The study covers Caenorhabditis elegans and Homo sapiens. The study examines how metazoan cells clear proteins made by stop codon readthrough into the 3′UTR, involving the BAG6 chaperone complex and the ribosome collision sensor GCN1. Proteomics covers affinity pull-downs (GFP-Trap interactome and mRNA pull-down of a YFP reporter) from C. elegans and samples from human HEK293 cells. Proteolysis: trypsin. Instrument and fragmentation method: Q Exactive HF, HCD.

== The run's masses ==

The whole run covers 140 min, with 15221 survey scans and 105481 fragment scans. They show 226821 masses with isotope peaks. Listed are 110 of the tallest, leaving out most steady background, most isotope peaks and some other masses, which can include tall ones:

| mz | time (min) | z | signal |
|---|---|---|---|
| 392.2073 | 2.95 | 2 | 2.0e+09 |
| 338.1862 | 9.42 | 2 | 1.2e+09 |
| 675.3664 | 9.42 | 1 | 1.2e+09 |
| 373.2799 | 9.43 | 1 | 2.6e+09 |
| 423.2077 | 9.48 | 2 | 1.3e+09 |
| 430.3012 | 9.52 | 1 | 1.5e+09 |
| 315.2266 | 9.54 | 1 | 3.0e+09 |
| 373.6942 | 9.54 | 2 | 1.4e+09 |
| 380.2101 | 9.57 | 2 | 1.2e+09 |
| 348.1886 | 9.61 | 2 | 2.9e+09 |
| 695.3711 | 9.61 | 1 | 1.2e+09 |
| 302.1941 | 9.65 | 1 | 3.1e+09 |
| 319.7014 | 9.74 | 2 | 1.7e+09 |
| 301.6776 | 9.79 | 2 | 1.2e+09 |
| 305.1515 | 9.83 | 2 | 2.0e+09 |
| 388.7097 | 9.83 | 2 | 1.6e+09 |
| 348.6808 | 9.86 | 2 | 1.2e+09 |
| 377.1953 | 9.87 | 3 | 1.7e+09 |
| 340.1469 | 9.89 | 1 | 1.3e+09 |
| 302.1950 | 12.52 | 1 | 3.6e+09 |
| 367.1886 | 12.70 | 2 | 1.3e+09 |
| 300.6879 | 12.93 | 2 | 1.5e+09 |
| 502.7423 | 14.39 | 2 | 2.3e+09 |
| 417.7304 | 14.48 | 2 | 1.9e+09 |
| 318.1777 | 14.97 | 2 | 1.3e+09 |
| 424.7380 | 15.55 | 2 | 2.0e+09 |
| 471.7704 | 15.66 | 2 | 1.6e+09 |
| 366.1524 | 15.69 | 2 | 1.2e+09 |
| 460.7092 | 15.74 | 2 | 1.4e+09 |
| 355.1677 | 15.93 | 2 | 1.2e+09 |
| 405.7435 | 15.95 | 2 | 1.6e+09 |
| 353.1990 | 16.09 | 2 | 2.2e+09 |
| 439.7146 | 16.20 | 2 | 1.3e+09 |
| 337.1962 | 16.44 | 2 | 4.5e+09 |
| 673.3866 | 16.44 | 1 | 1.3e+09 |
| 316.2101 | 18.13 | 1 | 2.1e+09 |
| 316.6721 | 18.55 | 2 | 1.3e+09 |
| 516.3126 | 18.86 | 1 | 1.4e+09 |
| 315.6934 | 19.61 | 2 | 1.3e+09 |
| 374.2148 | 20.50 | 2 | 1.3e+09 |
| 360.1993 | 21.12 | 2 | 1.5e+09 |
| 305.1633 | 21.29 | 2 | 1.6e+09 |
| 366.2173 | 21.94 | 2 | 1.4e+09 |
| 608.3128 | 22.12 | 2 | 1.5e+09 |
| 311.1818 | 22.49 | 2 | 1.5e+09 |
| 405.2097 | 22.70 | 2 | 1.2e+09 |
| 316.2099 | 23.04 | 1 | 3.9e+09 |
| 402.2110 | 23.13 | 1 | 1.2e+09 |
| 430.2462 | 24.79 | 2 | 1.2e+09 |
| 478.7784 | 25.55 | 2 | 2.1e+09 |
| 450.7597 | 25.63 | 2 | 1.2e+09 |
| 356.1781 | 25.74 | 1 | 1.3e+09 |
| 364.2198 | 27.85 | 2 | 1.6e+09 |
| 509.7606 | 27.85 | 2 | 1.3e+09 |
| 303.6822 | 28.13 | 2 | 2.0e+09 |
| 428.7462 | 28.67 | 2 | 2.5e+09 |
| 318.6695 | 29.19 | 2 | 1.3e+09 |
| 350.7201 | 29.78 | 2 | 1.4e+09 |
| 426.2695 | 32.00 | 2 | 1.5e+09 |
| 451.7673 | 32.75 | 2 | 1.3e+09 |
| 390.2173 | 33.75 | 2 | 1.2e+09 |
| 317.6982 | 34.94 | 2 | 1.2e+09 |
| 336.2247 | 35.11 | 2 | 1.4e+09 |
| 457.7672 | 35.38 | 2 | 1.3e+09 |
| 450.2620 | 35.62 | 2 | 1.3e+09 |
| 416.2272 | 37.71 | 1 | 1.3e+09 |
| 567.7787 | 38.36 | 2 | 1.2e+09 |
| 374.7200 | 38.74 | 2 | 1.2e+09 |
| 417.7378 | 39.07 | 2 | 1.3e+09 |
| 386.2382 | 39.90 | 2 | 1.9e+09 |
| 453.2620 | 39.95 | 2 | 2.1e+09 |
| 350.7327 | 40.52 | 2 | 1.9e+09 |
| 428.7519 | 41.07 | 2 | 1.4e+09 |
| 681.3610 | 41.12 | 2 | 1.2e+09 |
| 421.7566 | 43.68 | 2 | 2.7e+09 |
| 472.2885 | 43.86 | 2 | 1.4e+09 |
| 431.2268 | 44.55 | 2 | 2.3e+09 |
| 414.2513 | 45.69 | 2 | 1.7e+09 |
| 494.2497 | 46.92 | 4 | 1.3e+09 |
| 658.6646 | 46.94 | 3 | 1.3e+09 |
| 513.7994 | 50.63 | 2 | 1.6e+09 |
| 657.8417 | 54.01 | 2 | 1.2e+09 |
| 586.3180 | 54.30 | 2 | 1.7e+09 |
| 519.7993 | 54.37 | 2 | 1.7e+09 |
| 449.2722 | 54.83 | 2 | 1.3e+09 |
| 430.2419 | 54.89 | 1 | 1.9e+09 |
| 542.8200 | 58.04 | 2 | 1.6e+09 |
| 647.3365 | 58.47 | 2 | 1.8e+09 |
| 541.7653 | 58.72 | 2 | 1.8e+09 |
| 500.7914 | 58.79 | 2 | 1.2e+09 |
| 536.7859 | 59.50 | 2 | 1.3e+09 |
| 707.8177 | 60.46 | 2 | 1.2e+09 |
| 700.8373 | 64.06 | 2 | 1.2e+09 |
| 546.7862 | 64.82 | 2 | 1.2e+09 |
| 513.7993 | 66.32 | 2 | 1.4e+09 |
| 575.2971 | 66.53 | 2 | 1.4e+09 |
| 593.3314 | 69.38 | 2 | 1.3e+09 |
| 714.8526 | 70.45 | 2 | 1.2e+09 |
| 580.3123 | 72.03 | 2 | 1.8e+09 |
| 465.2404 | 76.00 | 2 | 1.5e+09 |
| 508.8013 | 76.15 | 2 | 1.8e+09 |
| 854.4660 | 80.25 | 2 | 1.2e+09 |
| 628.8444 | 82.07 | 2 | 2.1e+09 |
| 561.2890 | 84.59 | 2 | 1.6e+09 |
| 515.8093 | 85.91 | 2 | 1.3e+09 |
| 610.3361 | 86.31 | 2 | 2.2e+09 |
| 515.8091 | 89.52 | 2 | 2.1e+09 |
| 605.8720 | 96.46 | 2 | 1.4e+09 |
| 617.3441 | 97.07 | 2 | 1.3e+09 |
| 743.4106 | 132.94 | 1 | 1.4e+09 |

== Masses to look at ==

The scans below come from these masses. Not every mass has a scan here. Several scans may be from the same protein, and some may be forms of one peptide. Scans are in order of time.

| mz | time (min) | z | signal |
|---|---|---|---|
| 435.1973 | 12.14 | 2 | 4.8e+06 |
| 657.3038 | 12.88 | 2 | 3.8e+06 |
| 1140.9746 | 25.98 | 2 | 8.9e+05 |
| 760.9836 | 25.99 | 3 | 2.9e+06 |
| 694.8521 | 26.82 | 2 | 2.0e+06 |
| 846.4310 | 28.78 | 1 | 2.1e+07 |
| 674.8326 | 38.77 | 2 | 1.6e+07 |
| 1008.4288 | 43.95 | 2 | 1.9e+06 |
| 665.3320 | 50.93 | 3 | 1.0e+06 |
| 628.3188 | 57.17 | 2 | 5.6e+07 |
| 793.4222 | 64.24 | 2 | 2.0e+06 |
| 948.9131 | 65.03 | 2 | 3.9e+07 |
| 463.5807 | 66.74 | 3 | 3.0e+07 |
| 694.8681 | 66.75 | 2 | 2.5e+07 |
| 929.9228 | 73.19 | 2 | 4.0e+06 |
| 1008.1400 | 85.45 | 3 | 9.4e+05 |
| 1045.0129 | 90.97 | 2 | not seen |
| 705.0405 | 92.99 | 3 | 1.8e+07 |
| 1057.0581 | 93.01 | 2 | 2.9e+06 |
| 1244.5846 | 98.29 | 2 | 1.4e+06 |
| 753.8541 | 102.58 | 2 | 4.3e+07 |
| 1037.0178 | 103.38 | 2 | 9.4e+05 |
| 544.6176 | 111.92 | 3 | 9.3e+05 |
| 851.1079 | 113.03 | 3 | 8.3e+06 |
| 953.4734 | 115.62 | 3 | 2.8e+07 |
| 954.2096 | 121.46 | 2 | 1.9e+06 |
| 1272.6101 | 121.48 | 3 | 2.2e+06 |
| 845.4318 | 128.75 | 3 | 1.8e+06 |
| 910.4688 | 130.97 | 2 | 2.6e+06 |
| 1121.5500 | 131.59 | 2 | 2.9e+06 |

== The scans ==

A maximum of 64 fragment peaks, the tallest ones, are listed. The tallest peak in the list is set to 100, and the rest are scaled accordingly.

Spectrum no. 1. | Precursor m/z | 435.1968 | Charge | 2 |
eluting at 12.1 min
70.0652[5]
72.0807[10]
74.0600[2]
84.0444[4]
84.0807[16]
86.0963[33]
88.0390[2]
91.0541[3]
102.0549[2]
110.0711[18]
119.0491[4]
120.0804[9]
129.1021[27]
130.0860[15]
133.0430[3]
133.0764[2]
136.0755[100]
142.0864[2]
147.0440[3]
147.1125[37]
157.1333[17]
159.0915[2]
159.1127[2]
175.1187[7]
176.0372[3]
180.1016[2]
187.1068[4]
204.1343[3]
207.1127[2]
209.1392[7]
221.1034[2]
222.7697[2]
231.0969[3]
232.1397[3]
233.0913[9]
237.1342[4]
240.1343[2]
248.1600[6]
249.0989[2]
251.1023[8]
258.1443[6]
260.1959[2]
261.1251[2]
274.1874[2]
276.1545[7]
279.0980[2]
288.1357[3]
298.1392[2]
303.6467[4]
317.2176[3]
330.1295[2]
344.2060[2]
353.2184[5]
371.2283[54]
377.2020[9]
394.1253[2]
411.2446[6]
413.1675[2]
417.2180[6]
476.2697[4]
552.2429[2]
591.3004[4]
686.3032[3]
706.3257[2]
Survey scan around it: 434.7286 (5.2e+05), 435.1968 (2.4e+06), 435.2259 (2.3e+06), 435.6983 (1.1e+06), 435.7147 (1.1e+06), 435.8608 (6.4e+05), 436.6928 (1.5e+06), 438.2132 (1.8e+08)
Peaks accounted for: 147.11 y1 +K; 276.15 y2 +E; 377.20 y3 +T; 476.27 y4 +V; 591.30 y5 +D; 706.33 y6 +D; 279.10 b2 +YD; 394.13 b3 +D; 129.10 y1-18; 130.09 y1-17; 258.14 y2-18; 251.10 a2; 330.13 internal DDV; 72.08 immonium V; 74.06 immonium T; 84.04 immonium E-18; 84.08 immonium K-17; 88.04 immonium D; 102.05 immonium E; 136.08 immonium Y
Putative peptide: YDDVTEK - 0.99
Protein: B-cell receptor-associated protein 31 (BCAP31, P51572, Homo sapiens)

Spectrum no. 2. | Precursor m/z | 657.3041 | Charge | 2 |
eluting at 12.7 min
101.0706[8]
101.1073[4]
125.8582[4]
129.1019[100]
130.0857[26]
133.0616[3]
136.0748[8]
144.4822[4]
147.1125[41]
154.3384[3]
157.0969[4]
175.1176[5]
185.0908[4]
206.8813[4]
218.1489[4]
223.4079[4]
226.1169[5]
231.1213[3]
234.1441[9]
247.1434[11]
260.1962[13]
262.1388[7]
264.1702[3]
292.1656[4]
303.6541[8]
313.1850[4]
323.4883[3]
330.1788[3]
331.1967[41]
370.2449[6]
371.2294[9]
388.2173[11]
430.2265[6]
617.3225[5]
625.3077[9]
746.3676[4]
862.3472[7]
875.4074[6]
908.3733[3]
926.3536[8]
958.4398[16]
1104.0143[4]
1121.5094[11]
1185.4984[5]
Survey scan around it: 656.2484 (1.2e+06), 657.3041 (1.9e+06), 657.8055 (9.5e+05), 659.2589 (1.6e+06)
Peaks accounted for: 147.11 y1 +K; 260.20 y2 +L; 617.32 y5 +NDQ; 746.37 y6 +E; 875.41 y7 +E; 1185.50 y9 +YM[Oxidation]; 292.17 b2 +KY; 926.35 b7; 129.10 y1-18; 130.09 y1-17; 370.24 y3-18; 371.23 y3-17; 958.44 y8-64; 1121.51 y9-64; 101.11 a1; 264.17 a2; 625.31 precursor-64^2; 101.07 immonium Q; 136.07 immonium Y
Putative peptide: KYM[Oxidation]EENDQLK - 0.99
Protein: B-cell receptor-associated protein 31 (BCAP31, P51572, Homo sapiens)

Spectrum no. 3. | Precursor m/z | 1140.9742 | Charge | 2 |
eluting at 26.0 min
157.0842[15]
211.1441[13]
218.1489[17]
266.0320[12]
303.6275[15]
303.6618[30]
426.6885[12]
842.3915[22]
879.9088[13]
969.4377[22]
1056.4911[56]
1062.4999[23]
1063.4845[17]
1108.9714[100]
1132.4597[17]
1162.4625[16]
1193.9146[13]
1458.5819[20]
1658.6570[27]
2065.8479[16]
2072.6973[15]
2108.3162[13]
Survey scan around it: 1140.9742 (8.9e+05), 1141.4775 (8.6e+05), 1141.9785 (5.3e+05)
Peaks accounted for: 218.15 y2 +AK; 842.39 b7; 1056.49 b9 +VD; 1458.58 b13; 1658.66 b15 +AE; 1132.46 precursor-17^2
Putative peptide: LERENAEVDGDDDAEEM[Oxidation]EAK - 0.90
Protein: Eukaryotic translation initiation factor 2 subunit 1 (EIF2S1, P05198, Homo sapiens)

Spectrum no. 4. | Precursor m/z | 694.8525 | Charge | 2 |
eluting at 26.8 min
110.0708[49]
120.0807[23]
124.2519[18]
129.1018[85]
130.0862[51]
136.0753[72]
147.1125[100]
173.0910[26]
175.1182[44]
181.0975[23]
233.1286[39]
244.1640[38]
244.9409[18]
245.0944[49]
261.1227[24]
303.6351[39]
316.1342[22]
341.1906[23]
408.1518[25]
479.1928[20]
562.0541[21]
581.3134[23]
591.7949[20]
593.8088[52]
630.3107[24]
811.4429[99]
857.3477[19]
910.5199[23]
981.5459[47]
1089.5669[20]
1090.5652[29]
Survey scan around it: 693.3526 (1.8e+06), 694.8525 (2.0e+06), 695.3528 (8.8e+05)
Peaks accounted for: 147.11 y1 +K; 341.19 y3 +GH; 811.44 y7; 910.52 y8 +V; 981.55 y9 +A; 261.12 b2 +YP; 408.15 b3 +M[Oxidation]; 479.19 b4 +A; 129.10 y1-18; 130.09 y1-17; 233.13 a2; 245.09 internal PM[Oxidation]; 316.13 internal PM[Oxidation]A; 110.07 immonium H; 136.08 immonium Y
Putative peptide: YPM[Oxidation]AVGLNK[Carboxymethyl]GHK - 0.70
Protein: Large ribosomal subunit protein eL36 (RPL36, Q9Y3U8, Homo sapiens), if the peptide is right

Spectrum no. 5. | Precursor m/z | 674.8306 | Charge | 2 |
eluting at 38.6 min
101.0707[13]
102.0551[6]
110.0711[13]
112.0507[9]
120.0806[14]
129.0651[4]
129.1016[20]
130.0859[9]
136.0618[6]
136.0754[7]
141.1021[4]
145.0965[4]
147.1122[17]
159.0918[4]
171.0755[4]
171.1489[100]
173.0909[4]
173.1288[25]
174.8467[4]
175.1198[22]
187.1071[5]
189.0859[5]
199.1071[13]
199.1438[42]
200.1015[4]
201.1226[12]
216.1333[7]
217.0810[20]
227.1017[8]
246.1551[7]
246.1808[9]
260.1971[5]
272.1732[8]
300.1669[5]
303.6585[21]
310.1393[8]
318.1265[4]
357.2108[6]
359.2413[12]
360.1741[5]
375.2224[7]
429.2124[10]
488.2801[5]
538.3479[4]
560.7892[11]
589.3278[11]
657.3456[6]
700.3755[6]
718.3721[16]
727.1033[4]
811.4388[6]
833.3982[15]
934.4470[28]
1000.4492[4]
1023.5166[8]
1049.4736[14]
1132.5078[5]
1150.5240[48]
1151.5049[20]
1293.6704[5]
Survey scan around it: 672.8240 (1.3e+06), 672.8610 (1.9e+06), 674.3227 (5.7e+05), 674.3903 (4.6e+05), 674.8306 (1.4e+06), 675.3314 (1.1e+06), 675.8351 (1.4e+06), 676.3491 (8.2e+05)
Peaks accounted for: 175.12 y1 +R; 246.16 y2 +A; 359.24 y3 +L; 488.28 y4 +E; 589.33 y5 +T; 718.37 y6 +E; 833.40 y7 +D; 934.45 y8 +T; 1049.47 y9 +D; 1150.52 y10 +T; 199.14 b2 +VV; 1132.51 y10-18; 171.15 a2; 173.13 internal VT-28; 189.09 internal TD-28; 201.12 internal VT; 217.08 internal TD; 318.13 internal TDT; 102.06 immonium E
Putative peptide: VVTDTDETELAR - 0.99
Protein: Eukaryotic translation initiation factor 2 subunit 1 (EIF2S1, P05198, Homo sapiens)

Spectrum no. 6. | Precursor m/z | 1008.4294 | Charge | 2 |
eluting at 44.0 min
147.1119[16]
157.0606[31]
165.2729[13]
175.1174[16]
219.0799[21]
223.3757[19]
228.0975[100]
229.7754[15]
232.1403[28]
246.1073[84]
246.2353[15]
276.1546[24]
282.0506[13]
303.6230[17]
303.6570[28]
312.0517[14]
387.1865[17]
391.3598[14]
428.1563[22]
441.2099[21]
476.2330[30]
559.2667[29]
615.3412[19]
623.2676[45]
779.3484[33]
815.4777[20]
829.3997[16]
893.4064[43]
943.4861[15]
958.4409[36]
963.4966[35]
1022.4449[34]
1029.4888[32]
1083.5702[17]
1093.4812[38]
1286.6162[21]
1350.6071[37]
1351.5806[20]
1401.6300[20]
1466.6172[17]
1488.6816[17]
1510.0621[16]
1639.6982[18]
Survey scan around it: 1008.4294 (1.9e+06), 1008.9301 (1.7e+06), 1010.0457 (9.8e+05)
Peaks accounted for: 147.11 y1 +K; 276.15 y2 +E; 476.23 y4 +AE; 623.27 y5 +M[Oxidation]; 779.35 y7 +GV; 893.41 y8 +N; 1022.44 y9 +E; 1093.48 y10 +A; 1350.61 y13 +GSL; 1639.70 y16 +SSD; 246.11 b3 +SSA; 387.19 y3-18; 559.27 y5-64; 829.40 y8-64; 958.44 y9-64; 1286.62 y13-64; 1488.68 y15-64; 157.06 b2-18; 228.10 b3-18; 219.08 internal MS
Putative peptide: SSAMSSDGSLAENGVM[Oxidation]AEEK - 0.99
Protein: Constitutive coactivator of PPAR-gamma-like protein 1 (FAM120A, Q9NZB2, Homo sapiens)

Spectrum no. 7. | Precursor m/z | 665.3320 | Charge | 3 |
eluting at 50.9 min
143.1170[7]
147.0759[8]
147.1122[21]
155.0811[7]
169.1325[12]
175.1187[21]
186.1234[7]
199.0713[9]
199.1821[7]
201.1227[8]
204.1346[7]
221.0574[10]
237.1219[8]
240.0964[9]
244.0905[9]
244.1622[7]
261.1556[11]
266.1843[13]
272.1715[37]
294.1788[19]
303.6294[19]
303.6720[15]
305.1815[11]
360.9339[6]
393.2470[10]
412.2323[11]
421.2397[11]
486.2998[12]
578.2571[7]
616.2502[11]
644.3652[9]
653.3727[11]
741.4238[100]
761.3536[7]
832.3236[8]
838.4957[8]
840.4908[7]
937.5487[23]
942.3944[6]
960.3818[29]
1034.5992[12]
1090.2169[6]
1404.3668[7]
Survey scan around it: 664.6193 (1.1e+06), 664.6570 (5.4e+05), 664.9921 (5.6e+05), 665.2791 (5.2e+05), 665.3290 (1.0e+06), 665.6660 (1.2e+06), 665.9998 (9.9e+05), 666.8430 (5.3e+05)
Peaks accounted for: 175.12 y1 +R; 486.30 y4 +PTL; 294.18 y5^2 +T; 644.37 y6 +G; 741.42 y7 +P; 840.49 y8 +V; 937.55 y9 +P; 1034.60 y10 +P; 616.25 b5; 832.32 b7 +SE; 960.38 b8 +Q; 186.12 y3-18^2; 412.23 y8-17^2; 942.39 b8-18; 155.08 internal PG; 244.09 internal NE
Putative peptide: KDNEESEQPPVPGTPTLR - 0.99
Protein: ATP-binding cassette sub-family C member 4 (ABCC4, O15439, Homo sapiens)

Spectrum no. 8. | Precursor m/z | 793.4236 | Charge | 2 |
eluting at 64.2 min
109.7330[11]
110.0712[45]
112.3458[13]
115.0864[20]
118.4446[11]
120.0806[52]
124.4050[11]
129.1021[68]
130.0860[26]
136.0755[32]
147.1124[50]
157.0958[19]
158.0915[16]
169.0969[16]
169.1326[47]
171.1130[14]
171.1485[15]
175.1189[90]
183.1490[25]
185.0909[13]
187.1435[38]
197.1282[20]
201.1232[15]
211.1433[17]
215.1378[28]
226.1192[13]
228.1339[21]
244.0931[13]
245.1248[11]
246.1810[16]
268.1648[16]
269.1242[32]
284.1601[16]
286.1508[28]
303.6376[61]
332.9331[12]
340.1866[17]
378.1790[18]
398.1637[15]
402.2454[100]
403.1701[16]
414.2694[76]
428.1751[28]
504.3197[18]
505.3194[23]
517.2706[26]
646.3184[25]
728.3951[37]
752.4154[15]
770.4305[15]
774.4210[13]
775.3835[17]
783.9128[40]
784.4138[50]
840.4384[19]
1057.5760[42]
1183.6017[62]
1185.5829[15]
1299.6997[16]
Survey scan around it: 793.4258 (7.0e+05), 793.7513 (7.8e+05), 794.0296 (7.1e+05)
Peaks accounted for: 175.12 y1 +R; 402.25 y3 +VQ; 517.27 y4 +D; 646.32 y5 +E; 1057.58 y9; 1299.70 y11 +EI; 728.40 y12^2 +R; 286.15 b2 +ER; 1183.60 b10; 158.09 y1-17; 269.12 b2-17; 398.16 b3-17; 783.91 precursor-18^2; 784.41 precursor-17^2
Putative peptide: EREIAQLVEDVQR picked at isotope +1 - 0.99
Protein: Protein CASP (CUX1, Q13948, Homo sapiens)

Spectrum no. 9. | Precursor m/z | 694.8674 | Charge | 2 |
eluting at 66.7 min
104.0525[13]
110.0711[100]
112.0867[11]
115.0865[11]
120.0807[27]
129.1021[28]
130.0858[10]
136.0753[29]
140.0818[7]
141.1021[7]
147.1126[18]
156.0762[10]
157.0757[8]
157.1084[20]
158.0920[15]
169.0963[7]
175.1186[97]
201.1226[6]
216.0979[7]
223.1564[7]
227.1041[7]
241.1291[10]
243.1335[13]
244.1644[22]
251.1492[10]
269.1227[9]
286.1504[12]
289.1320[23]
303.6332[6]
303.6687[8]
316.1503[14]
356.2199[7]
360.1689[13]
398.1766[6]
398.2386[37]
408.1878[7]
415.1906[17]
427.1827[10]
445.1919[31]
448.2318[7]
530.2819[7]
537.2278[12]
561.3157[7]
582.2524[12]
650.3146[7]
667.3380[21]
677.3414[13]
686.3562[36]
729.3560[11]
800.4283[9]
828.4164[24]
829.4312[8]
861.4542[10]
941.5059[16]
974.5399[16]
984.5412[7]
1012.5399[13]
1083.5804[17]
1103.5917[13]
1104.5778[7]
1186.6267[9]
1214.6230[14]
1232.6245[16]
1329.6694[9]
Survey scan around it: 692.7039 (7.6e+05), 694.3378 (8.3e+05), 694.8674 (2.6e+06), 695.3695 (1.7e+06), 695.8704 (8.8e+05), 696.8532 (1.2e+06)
Peaks accounted for: 175.12 y1 +R; 448.23 y4 +AAM; 561.32 y5 +L; 861.45 y8 +SNV; 974.54 y9 +L; 1103.59 y10 +E; 1232.62 y11 +E; 286.15 b2 +RE; 415.19 b3 +E; 729.36 b6 +LSN; 828.42 b7 +V; 941.51 b8 +L; 1012.54 b9 +A; 1083.58 b10 +A; 1214.62 b11 +M; 157.11 y1-18; 158.09 y1-17; 289.13 y2-17; 360.17 y3-17; 269.12 b2-17; 800.43 a7; 984.54 a9; 1186.63 a11; 686.36 precursor-17^2; 398.24 internal NVLA; 104.05 immonium M; 112.09 immonium R-17
Putative peptide: REELSNVLAAMR - 0.99
Protein: Large ribosomal subunit protein eL36 (RPL36, Q9Y3U8, Homo sapiens)

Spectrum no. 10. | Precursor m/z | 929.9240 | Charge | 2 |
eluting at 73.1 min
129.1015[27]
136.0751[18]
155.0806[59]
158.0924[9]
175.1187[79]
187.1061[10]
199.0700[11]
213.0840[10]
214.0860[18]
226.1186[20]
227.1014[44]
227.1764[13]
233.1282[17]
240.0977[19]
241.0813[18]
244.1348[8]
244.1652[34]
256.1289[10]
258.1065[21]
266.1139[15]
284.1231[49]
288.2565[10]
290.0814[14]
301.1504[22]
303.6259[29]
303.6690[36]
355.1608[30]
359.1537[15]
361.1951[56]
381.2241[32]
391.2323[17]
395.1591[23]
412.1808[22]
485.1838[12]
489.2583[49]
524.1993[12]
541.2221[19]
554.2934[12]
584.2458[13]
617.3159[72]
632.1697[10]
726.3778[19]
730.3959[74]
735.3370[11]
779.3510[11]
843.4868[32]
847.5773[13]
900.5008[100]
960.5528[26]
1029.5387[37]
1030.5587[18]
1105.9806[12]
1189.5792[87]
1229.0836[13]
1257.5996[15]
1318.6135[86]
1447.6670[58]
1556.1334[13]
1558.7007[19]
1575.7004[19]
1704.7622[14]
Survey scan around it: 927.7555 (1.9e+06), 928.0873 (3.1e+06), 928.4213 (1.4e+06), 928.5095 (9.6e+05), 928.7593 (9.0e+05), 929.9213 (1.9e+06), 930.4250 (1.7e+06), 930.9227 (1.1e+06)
Peaks accounted for: 175.12 y1 +R; 361.20 y2 +W; 489.26 y3 +Q; 617.32 y4 +Q; 730.40 y5 +L; 843.49 y6 +L; 900.50 y7 +G; 1029.54 y8 +E; 1189.58 y9 +C[Carbamidomethyl]; 1318.61 y10 +E; 1447.67 y11 +E; 1575.70 y12 +Q; 1704.76 y13 +E; 155.08 b2 +GP; 284.12 b3 +E; 412.18 b4 +Q; 541.22 b5 +E; 158.09 y1-17; 1558.70 y12-17; 779.35 y12-18^2; 266.11 b3-18; 395.16 b4-17; 524.20 b5-17; 256.13 a3; 227.10 internal PE; 227.18 internal LL; 240.10 internal EQ-18; 258.11 internal EQ; 290.08 internal EC[Carbamidomethyl]; 355.16 internal PEQ
Putative peptide: GPEQEEC[Carbamidomethyl]EGLLQQWR - 0.99
Protein: Protein angel homolog 1 (ANGEL1, Q9UNK9, Homo sapiens)

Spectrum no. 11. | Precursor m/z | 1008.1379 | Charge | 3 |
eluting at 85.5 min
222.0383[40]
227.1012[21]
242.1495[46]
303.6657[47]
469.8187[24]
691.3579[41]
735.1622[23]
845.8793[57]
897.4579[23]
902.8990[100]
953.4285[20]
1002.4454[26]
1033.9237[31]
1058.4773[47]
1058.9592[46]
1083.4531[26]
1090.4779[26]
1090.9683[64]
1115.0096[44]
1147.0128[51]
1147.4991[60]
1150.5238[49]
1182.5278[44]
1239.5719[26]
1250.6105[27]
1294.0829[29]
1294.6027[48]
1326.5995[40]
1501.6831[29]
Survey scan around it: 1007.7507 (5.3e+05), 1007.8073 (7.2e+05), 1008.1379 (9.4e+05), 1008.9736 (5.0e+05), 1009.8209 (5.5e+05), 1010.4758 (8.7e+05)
Peaks accounted for: 691.36 y5; 845.88 y15^2; 902.90 y16^2 +N; 1033.92 y18^2 +M[Oxidation]D; 1090.48 y19^2 +L; 1147.01 y20^2 +L; 1182.53 y21^2 +A; 242.15 b3 +GLA; 1147.50 y10-17; 1115.01 y20-64^2; 1150.52 y21-64^2
Putative peptide: GLAQSSLALLM[Oxidation]DNPGEENAASEDRWSSR picked at isotope +2 - 0.90
Protein: Protein angel homolog 1 (ANGEL1, Q9UNK9, Homo sapiens)

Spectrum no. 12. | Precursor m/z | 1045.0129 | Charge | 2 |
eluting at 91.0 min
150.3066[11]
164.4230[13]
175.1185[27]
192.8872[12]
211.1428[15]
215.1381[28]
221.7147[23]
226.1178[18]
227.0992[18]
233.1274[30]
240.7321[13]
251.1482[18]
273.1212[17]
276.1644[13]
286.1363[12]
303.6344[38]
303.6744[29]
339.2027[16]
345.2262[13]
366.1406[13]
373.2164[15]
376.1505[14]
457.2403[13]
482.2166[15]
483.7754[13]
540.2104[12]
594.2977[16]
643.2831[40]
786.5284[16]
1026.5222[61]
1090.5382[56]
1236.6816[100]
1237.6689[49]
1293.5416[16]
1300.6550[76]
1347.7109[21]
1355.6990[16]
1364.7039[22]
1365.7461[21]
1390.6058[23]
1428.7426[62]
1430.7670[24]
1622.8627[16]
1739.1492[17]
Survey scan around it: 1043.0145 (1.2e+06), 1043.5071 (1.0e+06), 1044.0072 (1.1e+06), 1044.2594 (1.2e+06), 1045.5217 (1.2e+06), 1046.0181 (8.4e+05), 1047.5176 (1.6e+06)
Peaks accounted for: 175.12 y1 +R; 276.16 y2 +T; 373.22 y3 +P; 1090.54 y9; 1300.66 y11 +PI; 1428.74 y12 +Q; 273.12 b3 +GSQ; 1236.68 y11-64; 643.28 b7-18; 339.20 internal QPI
Putative peptide: GSQMGTVQPIPC[Carbamidomethyl]LLSM[Oxidation]PTR - 0.90
Protein: Constitutive coactivator of PPAR-gamma-like protein 1 (FAM120A, Q9NZB2, Homo sapiens)

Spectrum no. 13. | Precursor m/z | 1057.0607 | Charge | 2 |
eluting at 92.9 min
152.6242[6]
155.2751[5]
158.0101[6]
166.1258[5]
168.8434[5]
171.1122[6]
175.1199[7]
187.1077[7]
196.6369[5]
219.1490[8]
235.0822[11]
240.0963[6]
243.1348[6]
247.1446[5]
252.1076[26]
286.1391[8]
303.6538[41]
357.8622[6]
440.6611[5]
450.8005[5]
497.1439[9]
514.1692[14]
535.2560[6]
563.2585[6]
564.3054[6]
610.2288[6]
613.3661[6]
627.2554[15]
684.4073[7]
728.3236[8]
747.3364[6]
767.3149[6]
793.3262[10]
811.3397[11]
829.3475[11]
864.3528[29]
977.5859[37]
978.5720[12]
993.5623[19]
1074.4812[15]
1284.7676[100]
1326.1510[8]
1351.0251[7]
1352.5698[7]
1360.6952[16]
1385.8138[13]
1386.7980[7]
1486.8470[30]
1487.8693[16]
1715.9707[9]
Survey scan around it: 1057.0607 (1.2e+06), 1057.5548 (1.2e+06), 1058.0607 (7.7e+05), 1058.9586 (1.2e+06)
Peaks accounted for: 175.12 y1 +R; 613.37 y5; 684.41 y6 +A; 977.59 y9 +PPV; 1284.77 y12 +PPL; 1385.81 y13 +T; 1486.85 y14 +T; 252.11 b2 +NH; 514.17 b4 +M[Oxidation]D; 627.26 b5 +I; 829.35 b7 +TT; 235.08 b2-17; 497.14 b4-17; 563.26 b5-64; 610.23 b5-17; 811.34 b7-18; 171.11 internal VA
Putative peptide: NHM[Oxidation]DITTPPLPPVAPEVLR - 0.99
Protein: Constitutive coactivator of PPAR-gamma-like protein 1 (FAM120A, Q9NZB2, Homo sapiens)

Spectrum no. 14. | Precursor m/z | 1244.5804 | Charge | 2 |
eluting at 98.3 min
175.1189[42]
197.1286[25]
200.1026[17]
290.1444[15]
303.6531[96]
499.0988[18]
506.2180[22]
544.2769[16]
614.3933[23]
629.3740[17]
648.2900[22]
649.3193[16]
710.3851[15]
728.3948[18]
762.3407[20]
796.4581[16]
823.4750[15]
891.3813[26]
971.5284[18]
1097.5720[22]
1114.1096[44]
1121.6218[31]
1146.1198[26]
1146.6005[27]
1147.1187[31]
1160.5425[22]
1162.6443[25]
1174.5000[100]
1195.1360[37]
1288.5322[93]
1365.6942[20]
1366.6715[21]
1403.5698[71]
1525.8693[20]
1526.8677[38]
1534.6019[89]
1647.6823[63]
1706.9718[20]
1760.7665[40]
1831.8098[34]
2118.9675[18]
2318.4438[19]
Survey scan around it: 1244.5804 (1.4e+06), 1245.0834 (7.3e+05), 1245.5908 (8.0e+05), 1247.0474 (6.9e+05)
Peaks accounted for: 175.12 y1 +R; 290.14 y2 +D; 506.22 y4 +SE; 648.29 y6 +AA; 762.34 y7 +N; 891.38 y8 +E; 1174.50 y11 +PGE; 1288.53 y12 +N; 1403.57 y13 +D; 1534.60 y14 +M; 1647.68 y15 +L; 1760.77 y16 +L; 1831.81 y17 +A; 2118.97 y20 +SSL; 544.28 b6; 728.39 b8 +LA; 710.39 b8-18; 823.48 b9-18; 200.10 internal AQ
Putative peptide: GLAQSSLALLMDNPGEENAASEDR - 0.99
Protein: Protein angel homolog 1 (ANGEL1, Q9UNK9, Homo sapiens)

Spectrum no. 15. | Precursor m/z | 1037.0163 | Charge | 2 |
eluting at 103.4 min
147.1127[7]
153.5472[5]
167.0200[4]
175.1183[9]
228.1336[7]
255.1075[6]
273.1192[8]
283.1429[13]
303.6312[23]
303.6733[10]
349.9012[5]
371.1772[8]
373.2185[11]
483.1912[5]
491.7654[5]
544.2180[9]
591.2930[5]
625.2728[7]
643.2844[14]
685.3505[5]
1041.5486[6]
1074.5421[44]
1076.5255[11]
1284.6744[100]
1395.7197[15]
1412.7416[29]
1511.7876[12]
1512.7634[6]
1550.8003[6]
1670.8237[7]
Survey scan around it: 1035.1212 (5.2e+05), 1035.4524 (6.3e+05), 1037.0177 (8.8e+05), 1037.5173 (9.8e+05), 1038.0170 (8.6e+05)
Relative to scan 12, the neutral mass is about 15.99 Da lighter. Recurring here: that scan's b3, y1 and y3. Shifted by that mass: that scan's y9 to 1074.54, y11 to 1284.67, y12 to 1412.74.
Peaks accounted for: 175.12 y1 +R; 373.22 y3 +PT; 591.29 y5 +SM; 1074.54 y9; 1284.67 y11 +PI; 1412.74 y12 +Q; 1511.79 y13 +V; 273.12 b3 +GSQ; 1395.72 y12-17; 255.11 b3-18; 544.22 b6-18; 643.28 b7-18; 228.13 internal VQ; 371.18 internal IPC[Carbamidomethyl]
Putative peptide: GSQMGTVQPIPC[Carbamidomethyl]LLSMPTR - 0.90
Protein: Constitutive coactivator of PPAR-gamma-like protein 1 (FAM120A, Q9NZB2, Homo sapiens)

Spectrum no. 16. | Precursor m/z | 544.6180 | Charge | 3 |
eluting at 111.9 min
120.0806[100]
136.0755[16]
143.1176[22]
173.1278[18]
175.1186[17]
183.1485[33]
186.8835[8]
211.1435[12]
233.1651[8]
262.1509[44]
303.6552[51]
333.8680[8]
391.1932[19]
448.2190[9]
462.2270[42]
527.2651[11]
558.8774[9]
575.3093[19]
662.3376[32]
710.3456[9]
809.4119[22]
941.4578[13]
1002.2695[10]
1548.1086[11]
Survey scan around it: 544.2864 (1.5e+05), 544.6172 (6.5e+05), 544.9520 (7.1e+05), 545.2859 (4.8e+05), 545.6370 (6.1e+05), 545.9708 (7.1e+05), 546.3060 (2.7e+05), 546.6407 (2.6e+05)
Peaks accounted for: 175.12 y1 +R; 262.15 y2 +S; 462.23 y4 +AE; 575.31 y5 +L; 662.34 y6 +S; 809.41 y7 +F; 391.19 b3 +QYV; 710.35 b6 +YGV; 120.08 immonium F; 136.08 immonium Y
Putative peptide: QYVYGVLFSLAESR - 0.99
Protein: Constitutive coactivator of PPAR-gamma-like protein 1 (FAM120A, Q9NZB2, Homo sapiens)

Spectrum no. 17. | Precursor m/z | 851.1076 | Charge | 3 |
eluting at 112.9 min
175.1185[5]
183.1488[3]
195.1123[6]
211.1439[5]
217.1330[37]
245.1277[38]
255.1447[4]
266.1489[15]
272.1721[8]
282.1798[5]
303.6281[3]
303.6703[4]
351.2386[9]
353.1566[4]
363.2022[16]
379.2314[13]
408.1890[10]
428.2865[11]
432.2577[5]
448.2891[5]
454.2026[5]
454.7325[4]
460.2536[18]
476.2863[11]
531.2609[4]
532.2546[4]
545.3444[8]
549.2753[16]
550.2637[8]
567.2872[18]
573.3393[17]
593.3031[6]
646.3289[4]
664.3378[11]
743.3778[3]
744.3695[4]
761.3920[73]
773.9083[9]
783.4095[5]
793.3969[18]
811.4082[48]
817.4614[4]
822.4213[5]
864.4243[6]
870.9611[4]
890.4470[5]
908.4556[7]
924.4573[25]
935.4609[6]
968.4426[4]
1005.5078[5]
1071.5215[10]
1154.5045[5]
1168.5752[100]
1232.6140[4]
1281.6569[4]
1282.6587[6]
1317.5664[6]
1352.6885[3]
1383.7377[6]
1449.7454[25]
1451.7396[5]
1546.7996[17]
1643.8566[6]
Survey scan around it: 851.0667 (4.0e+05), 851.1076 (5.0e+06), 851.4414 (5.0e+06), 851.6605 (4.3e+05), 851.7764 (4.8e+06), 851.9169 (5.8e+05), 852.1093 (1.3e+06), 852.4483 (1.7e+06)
Peaks accounted for: 175.12 y1 +R; 272.17 y2 +P; 593.30 y5 +SAY; 761.39 y7 +PA; 924.46 y8 +Y; 1071.52 y9 +F; 1168.58 y10 +P; 1281.66 y11 +L; 1352.69 y12 +A; 1449.75 y13 +P; 1546.80 y14 +P; 773.91 y14^2; 1643.86 y15 +P; 822.42 y15^2; 870.96 y16^2 +P; 353.16 b3 +QSH; 454.20 b4 +T; 567.29 b5 +L; 664.34 b6 +P; 811.41 b7 +F; 908.46 b8 +P; 454.73 b8^2; 1005.51 b9 +P; 1383.74 b13; 255.14 y2-17; 245.13 y4-17^2; 743.38 y7-18; 744.37 y7-17; 549.28 b5-18; 550.26 b5-17; 646.33 b6-18; 793.40 b7-18; 890.45 b8-18; 783.41 a7; 183.15 internal LP-28; 195.11 internal PP; 211.14 internal LP; 266.15 internal PPA; 282.18 internal PAL; 363.20 internal PPPA; 379.23 internal PPAL; 408.19 internal PFY; 460.25 internal PPPPA; 476.29 internal PPPAL; 573.34 internal PPPPAL; 1282.66 y11+i
Putative peptide: QSHTLPFPPPPALPFYPASAYPR - 0.99
Protein: Constitutive coactivator of PPAR-gamma-like protein 1 (FAM120A, Q9NZB2, Homo sapiens)

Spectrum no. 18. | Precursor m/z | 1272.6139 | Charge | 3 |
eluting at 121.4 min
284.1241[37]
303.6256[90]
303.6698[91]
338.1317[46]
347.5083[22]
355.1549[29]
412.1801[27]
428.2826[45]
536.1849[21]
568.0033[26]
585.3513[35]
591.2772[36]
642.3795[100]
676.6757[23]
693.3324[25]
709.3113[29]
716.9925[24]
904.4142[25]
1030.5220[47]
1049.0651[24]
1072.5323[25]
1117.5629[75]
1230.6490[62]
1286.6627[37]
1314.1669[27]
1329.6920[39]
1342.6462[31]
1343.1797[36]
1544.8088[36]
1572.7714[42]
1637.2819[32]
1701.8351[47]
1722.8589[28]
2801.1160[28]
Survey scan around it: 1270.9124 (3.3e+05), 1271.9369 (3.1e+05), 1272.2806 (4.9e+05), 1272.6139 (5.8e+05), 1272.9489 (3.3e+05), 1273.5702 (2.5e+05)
Peaks accounted for: 585.35 y5; 642.38 y6 +G; 1030.52 y10; 1117.56 y11 +S; 1230.65 y12 +L; 1329.69 y13 +V; 1544.81 y15 +SQ; 1286.66 y23^2; 1343.18 y24^2 +L; 1572.77 y28^2; 1637.28 y29^2 +E; 1701.84 y30^2 +E; 284.12 b3 +GPE; 412.18 b4 +Q
Putative peptide: GPEQEEC[Carbamidomethyl]EGLLQ[Deamidated]QWREEGLSQVLSTASEGPLIDK picked at isotope +2 - 0.50 or GPEQEEC[Carbamidomethyl]EGLLQQ[Deamidated]WREEGLSQVLSTASEGPLIDK picked at isotope +2 - 0.35
Protein: Protein angel homolog 1 (ANGEL1, Q9UNK9, Homo sapiens)

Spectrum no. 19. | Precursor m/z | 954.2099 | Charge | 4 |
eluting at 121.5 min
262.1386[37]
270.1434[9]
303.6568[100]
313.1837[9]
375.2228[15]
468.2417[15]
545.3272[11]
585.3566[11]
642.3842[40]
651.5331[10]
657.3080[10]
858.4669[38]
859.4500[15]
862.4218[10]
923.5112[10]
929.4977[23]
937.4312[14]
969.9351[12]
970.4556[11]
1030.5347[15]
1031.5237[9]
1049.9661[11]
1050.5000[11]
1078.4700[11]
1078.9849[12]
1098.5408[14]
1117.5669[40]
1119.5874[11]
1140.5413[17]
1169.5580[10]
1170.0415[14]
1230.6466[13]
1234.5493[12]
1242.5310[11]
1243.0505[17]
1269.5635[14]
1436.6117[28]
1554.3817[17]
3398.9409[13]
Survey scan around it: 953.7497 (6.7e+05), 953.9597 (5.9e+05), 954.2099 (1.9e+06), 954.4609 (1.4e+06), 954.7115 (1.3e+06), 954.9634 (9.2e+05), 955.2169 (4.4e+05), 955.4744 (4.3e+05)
Peaks accounted for: 262.14 y2 +DK; 375.22 y3 +I; 585.36 y5 +PL; 642.38 y6 +G; 858.47 y8 +SE; 929.50 y9 +A; 1030.53 y10 +T; 1117.57 y11 +S; 1230.65 y12 +L; 1242.53 b11; 1049.97 b17^2; 1078.47 b18^2 +G; 313.18 y6-17^2
Putative peptide: GPEQEEC[Carbamidomethyl]EGLLQQWREEGLSQVLSTASEGPLIDK picked at isotope +1 - 0.70 or GPEQEEC[Carbamidomethyl]EGLLQQWREEGLSQ[Deamidated]VLSTASEGPLIDK - 0.15
Protein: Protein angel homolog 1 (ANGEL1, Q9UNK9, Homo sapiens)

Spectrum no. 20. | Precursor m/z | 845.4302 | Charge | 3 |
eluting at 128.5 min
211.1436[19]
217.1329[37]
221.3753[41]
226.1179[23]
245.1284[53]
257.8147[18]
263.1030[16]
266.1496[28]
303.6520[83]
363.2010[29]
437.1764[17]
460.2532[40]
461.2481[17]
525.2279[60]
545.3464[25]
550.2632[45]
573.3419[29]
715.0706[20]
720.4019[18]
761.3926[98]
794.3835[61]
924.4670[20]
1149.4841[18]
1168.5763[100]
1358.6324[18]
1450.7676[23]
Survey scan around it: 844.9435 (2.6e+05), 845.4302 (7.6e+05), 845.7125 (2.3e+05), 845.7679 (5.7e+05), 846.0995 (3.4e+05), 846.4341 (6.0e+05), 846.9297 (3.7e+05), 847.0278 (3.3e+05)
Peaks accounted for: 761.39 y7; 924.47 y8 +Y; 1168.58 y10 +PF; 437.18 b4; 550.26 b5 +L; 794.38 b7 +PF; 245.13 y4-17^2; 211.14 internal LP; 266.15 internal PPA; 363.20 internal PPPA; 460.25 internal PPPPA; 573.34 internal PPPPAL
Putative peptide: Q[Ammonia-loss]SHTLPFPPPPALPFYPASAYPR - 0.35
Protein: Constitutive coactivator of PPAR-gamma-like protein 1 (FAM120A, Q9NZB2, Homo sapiens), if the peptide is right

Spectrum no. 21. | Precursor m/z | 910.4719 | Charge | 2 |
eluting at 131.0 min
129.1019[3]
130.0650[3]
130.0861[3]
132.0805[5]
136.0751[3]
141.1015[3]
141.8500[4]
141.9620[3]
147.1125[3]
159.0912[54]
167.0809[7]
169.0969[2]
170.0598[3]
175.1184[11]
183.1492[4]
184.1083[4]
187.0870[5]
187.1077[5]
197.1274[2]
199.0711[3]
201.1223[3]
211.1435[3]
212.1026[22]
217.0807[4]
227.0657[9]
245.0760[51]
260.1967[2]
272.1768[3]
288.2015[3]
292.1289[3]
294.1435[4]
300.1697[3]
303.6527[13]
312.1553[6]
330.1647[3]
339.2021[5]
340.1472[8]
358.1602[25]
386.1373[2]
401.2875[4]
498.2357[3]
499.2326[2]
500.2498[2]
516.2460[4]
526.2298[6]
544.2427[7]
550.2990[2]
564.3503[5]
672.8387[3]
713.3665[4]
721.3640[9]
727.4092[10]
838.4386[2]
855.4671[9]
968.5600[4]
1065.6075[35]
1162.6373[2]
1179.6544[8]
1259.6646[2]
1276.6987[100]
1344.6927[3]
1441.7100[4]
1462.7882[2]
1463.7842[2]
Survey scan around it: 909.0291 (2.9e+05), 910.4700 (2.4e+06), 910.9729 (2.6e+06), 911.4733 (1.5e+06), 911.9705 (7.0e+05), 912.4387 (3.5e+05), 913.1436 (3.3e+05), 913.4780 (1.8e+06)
Peaks accounted for: 175.12 y1 +R; 288.20 y2 +L; 401.29 y3 +L; 564.35 y4 +Y; 727.41 y5 +Y; 855.47 y6 +Q; 968.56 y7 +L; 1065.61 y8 +P; 1179.65 y9 +N; 1276.70 y10 +P; 1462.79 y11 +W; 245.08 b2 +ED; 358.16 b3 +L; 544.24 b4 +W; 838.44 y6-17; 1162.64 y9-17; 1259.66 y10-17; 227.07 b2-18; 340.15 b3-18; 526.23 b4-18; 217.08 a2; 330.16 a3; 516.25 a4; 183.15 internal PL-28; 184.11 internal PN-28; 211.14 internal PL; 212.10 internal PN; 272.18 internal LW-28; 292.13 internal QY; 300.17 internal LW; 339.20 internal PLQ; 550.30 internal PNPLQ; 136.08 immonium Y; 159.09 immonium W; 1463.78 y11+i
Putative peptide: EDLWPNPLQYYLLR - 0.99
Protein: Testis-specific Y-encoded-like protein 1 (TSPYL1, Q9H0U9, Homo sapiens)

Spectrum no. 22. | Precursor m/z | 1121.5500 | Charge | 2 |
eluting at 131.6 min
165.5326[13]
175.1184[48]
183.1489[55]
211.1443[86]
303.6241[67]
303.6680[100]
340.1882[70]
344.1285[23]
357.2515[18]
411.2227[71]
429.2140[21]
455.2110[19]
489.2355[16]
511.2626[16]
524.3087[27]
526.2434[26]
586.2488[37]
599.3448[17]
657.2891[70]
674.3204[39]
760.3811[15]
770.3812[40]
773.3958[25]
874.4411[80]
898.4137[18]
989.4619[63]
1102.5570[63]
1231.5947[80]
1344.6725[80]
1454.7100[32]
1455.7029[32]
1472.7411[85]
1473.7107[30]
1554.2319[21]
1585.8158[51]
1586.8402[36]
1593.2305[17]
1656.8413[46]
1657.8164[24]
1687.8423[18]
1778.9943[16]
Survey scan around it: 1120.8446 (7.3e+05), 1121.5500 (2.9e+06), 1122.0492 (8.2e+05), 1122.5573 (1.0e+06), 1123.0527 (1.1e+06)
Peaks accounted for: 175.12 y1 +R; 489.24 y4 +QAD; 674.32 y6 +NA; 773.40 y7 +V; 874.44 y8 +T; 989.46 y9 +D; 1102.56 y10 +L; 1231.59 y11 +E; 1344.67 y12 +L; 1472.74 y13 +Q; 1585.82 y14 +I; 1656.84 y15 +A; 344.13 b3 +MDP; 586.25 b5 +LE; 657.29 b6 +A; 770.38 b7 +I; 1454.71 y13-18; 1455.70 y13-17; 183.15 internal PL-28; 211.14 internal PL; 340.19 internal PLE; 411.22 internal PLEA; 455.21 internal DPLE; 524.31 internal PLEAI
Putative peptide: MDPLEAIQLELDTVNAQADR - 0.99
Protein: Testis-specific Y-encoded-like protein 1 (TSPYL1, Q9H0U9, Homo sapiens)

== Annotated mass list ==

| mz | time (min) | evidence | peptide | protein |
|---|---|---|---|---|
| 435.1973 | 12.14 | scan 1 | YDDVTEK | BCAP31 |
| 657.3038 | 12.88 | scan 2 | KYM[Oxidation]EENDQLK | BCAP31 |
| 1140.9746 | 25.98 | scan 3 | LERENAEVDGDDDAEEM[Oxidation]EAK | EIF2S1 |
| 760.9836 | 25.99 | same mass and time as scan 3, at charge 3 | LERENAEVDGDDDAEEM[Oxidation]EAK | EIF2S1 |
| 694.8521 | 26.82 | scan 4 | YPM[Oxidation]AVGLNK[Carboxymethyl]GHK (uncertain) | RPL36, if the peptide is right |
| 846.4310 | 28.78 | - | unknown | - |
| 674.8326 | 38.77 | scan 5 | VVTDTDETELAR | EIF2S1 |
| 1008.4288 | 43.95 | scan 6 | SSAMSSDGSLAENGVM[Oxidation]AEEK | FAM120A |
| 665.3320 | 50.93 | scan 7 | KDNEESEQPPVPGTPTLR | ABCC4 |
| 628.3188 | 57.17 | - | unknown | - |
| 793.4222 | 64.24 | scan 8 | EREIAQLVEDVQR picked at isotope +1 | CUX1 |
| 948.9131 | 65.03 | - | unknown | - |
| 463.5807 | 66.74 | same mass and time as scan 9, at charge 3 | REELSNVLAAMR | RPL36 |
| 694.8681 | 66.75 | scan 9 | REELSNVLAAMR | RPL36 |
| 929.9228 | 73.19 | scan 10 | GPEQEEC[Carbamidomethyl]EGLLQQWR | ANGEL1 |
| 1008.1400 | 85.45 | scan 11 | GLAQSSLALLM[Oxidation]DNPGEENAASEDRWSSR picked at isotope +2 | ANGEL1 |
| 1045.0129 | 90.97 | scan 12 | GSQMGTVQPIPC[Carbamidomethyl]LLSM[Oxidation]PTR | FAM120A |
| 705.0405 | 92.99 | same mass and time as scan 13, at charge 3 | NHM[Oxidation]DITTPPLPPVAPEVLR | FAM120A |
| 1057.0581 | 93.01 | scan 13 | NHM[Oxidation]DITTPPLPPVAPEVLR | FAM120A |
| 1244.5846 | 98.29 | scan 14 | GLAQSSLALLMDNPGEENAASEDR | ANGEL1 |
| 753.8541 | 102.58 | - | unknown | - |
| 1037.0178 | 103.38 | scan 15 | GSQMGTVQPIPC[Carbamidomethyl]LLSMPTR | FAM120A |
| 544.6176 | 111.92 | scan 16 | QYVYGVLFSLAESR | FAM120A |
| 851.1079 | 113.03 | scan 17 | QSHTLPFPPPPALPFYPASAYPR | FAM120A |
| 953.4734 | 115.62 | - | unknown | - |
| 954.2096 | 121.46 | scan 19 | GPEQEEC[Carbamidomethyl]EGLLQQWREEGLSQVLSTASEGPLIDK picked at isotope +1 (uncertain) | ANGEL1 |
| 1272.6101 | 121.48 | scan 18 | GPEQEEC[Carbamidomethyl]EGLLQ[Deamidated]QWREEGLSQVLSTASEGPLIDK picked at isotope +2 (uncertain) | ANGEL1 |
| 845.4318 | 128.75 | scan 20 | Q[Ammonia-loss]SHTLPFPPPPALPFYPASAYPR (only a guess) | FAM120A, if the peptide is right |
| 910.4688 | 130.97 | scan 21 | EDLWPNPLQYYLLR | TSPYL1 |
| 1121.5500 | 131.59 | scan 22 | MDPLEAIQLELDTVNAQADR | TSPYL1 |

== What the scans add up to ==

- Scans 1 and 2: 2 peptides of B-cell receptor-associated protein 31 (BCAP31, P51572, Homo sapiens). These scans cover residues 73-79 and 149-158 of its 246 residues.
- Scans 3 and 5: 2 peptides of Eukaryotic translation initiation factor 2 subunit 1 (EIF2S1, P05198, Homo sapiens). These scans cover residues 277-288 and 293-312 of its 315 residues.
- Scans 6, 12, 13, 15, 16 and 17: 5 peptides of Constitutive coactivator of PPAR-gamma-like protein 1 (FAM120A, Q9NZB2, Homo sapiens). These scans cover residues 520-557, 607-620, 851-873 and 1040-1059 of its 1118 residues. Scan 20 may belong here too.
- Scans 10, 11, 14, 18 and 19: 4 peptides of Protein angel homolog 1 (ANGEL1, Q9UNK9, Homo sapiens). These scans cover residues 51-112 of its 670 residues.
- Scans 21 and 22: 2 peptides of Testis-specific Y-encoded-like protein 1 (TSPYL1, Q9H0U9, Homo sapiens). These scans cover residues 229-248 and 398-411 of its 437 residues.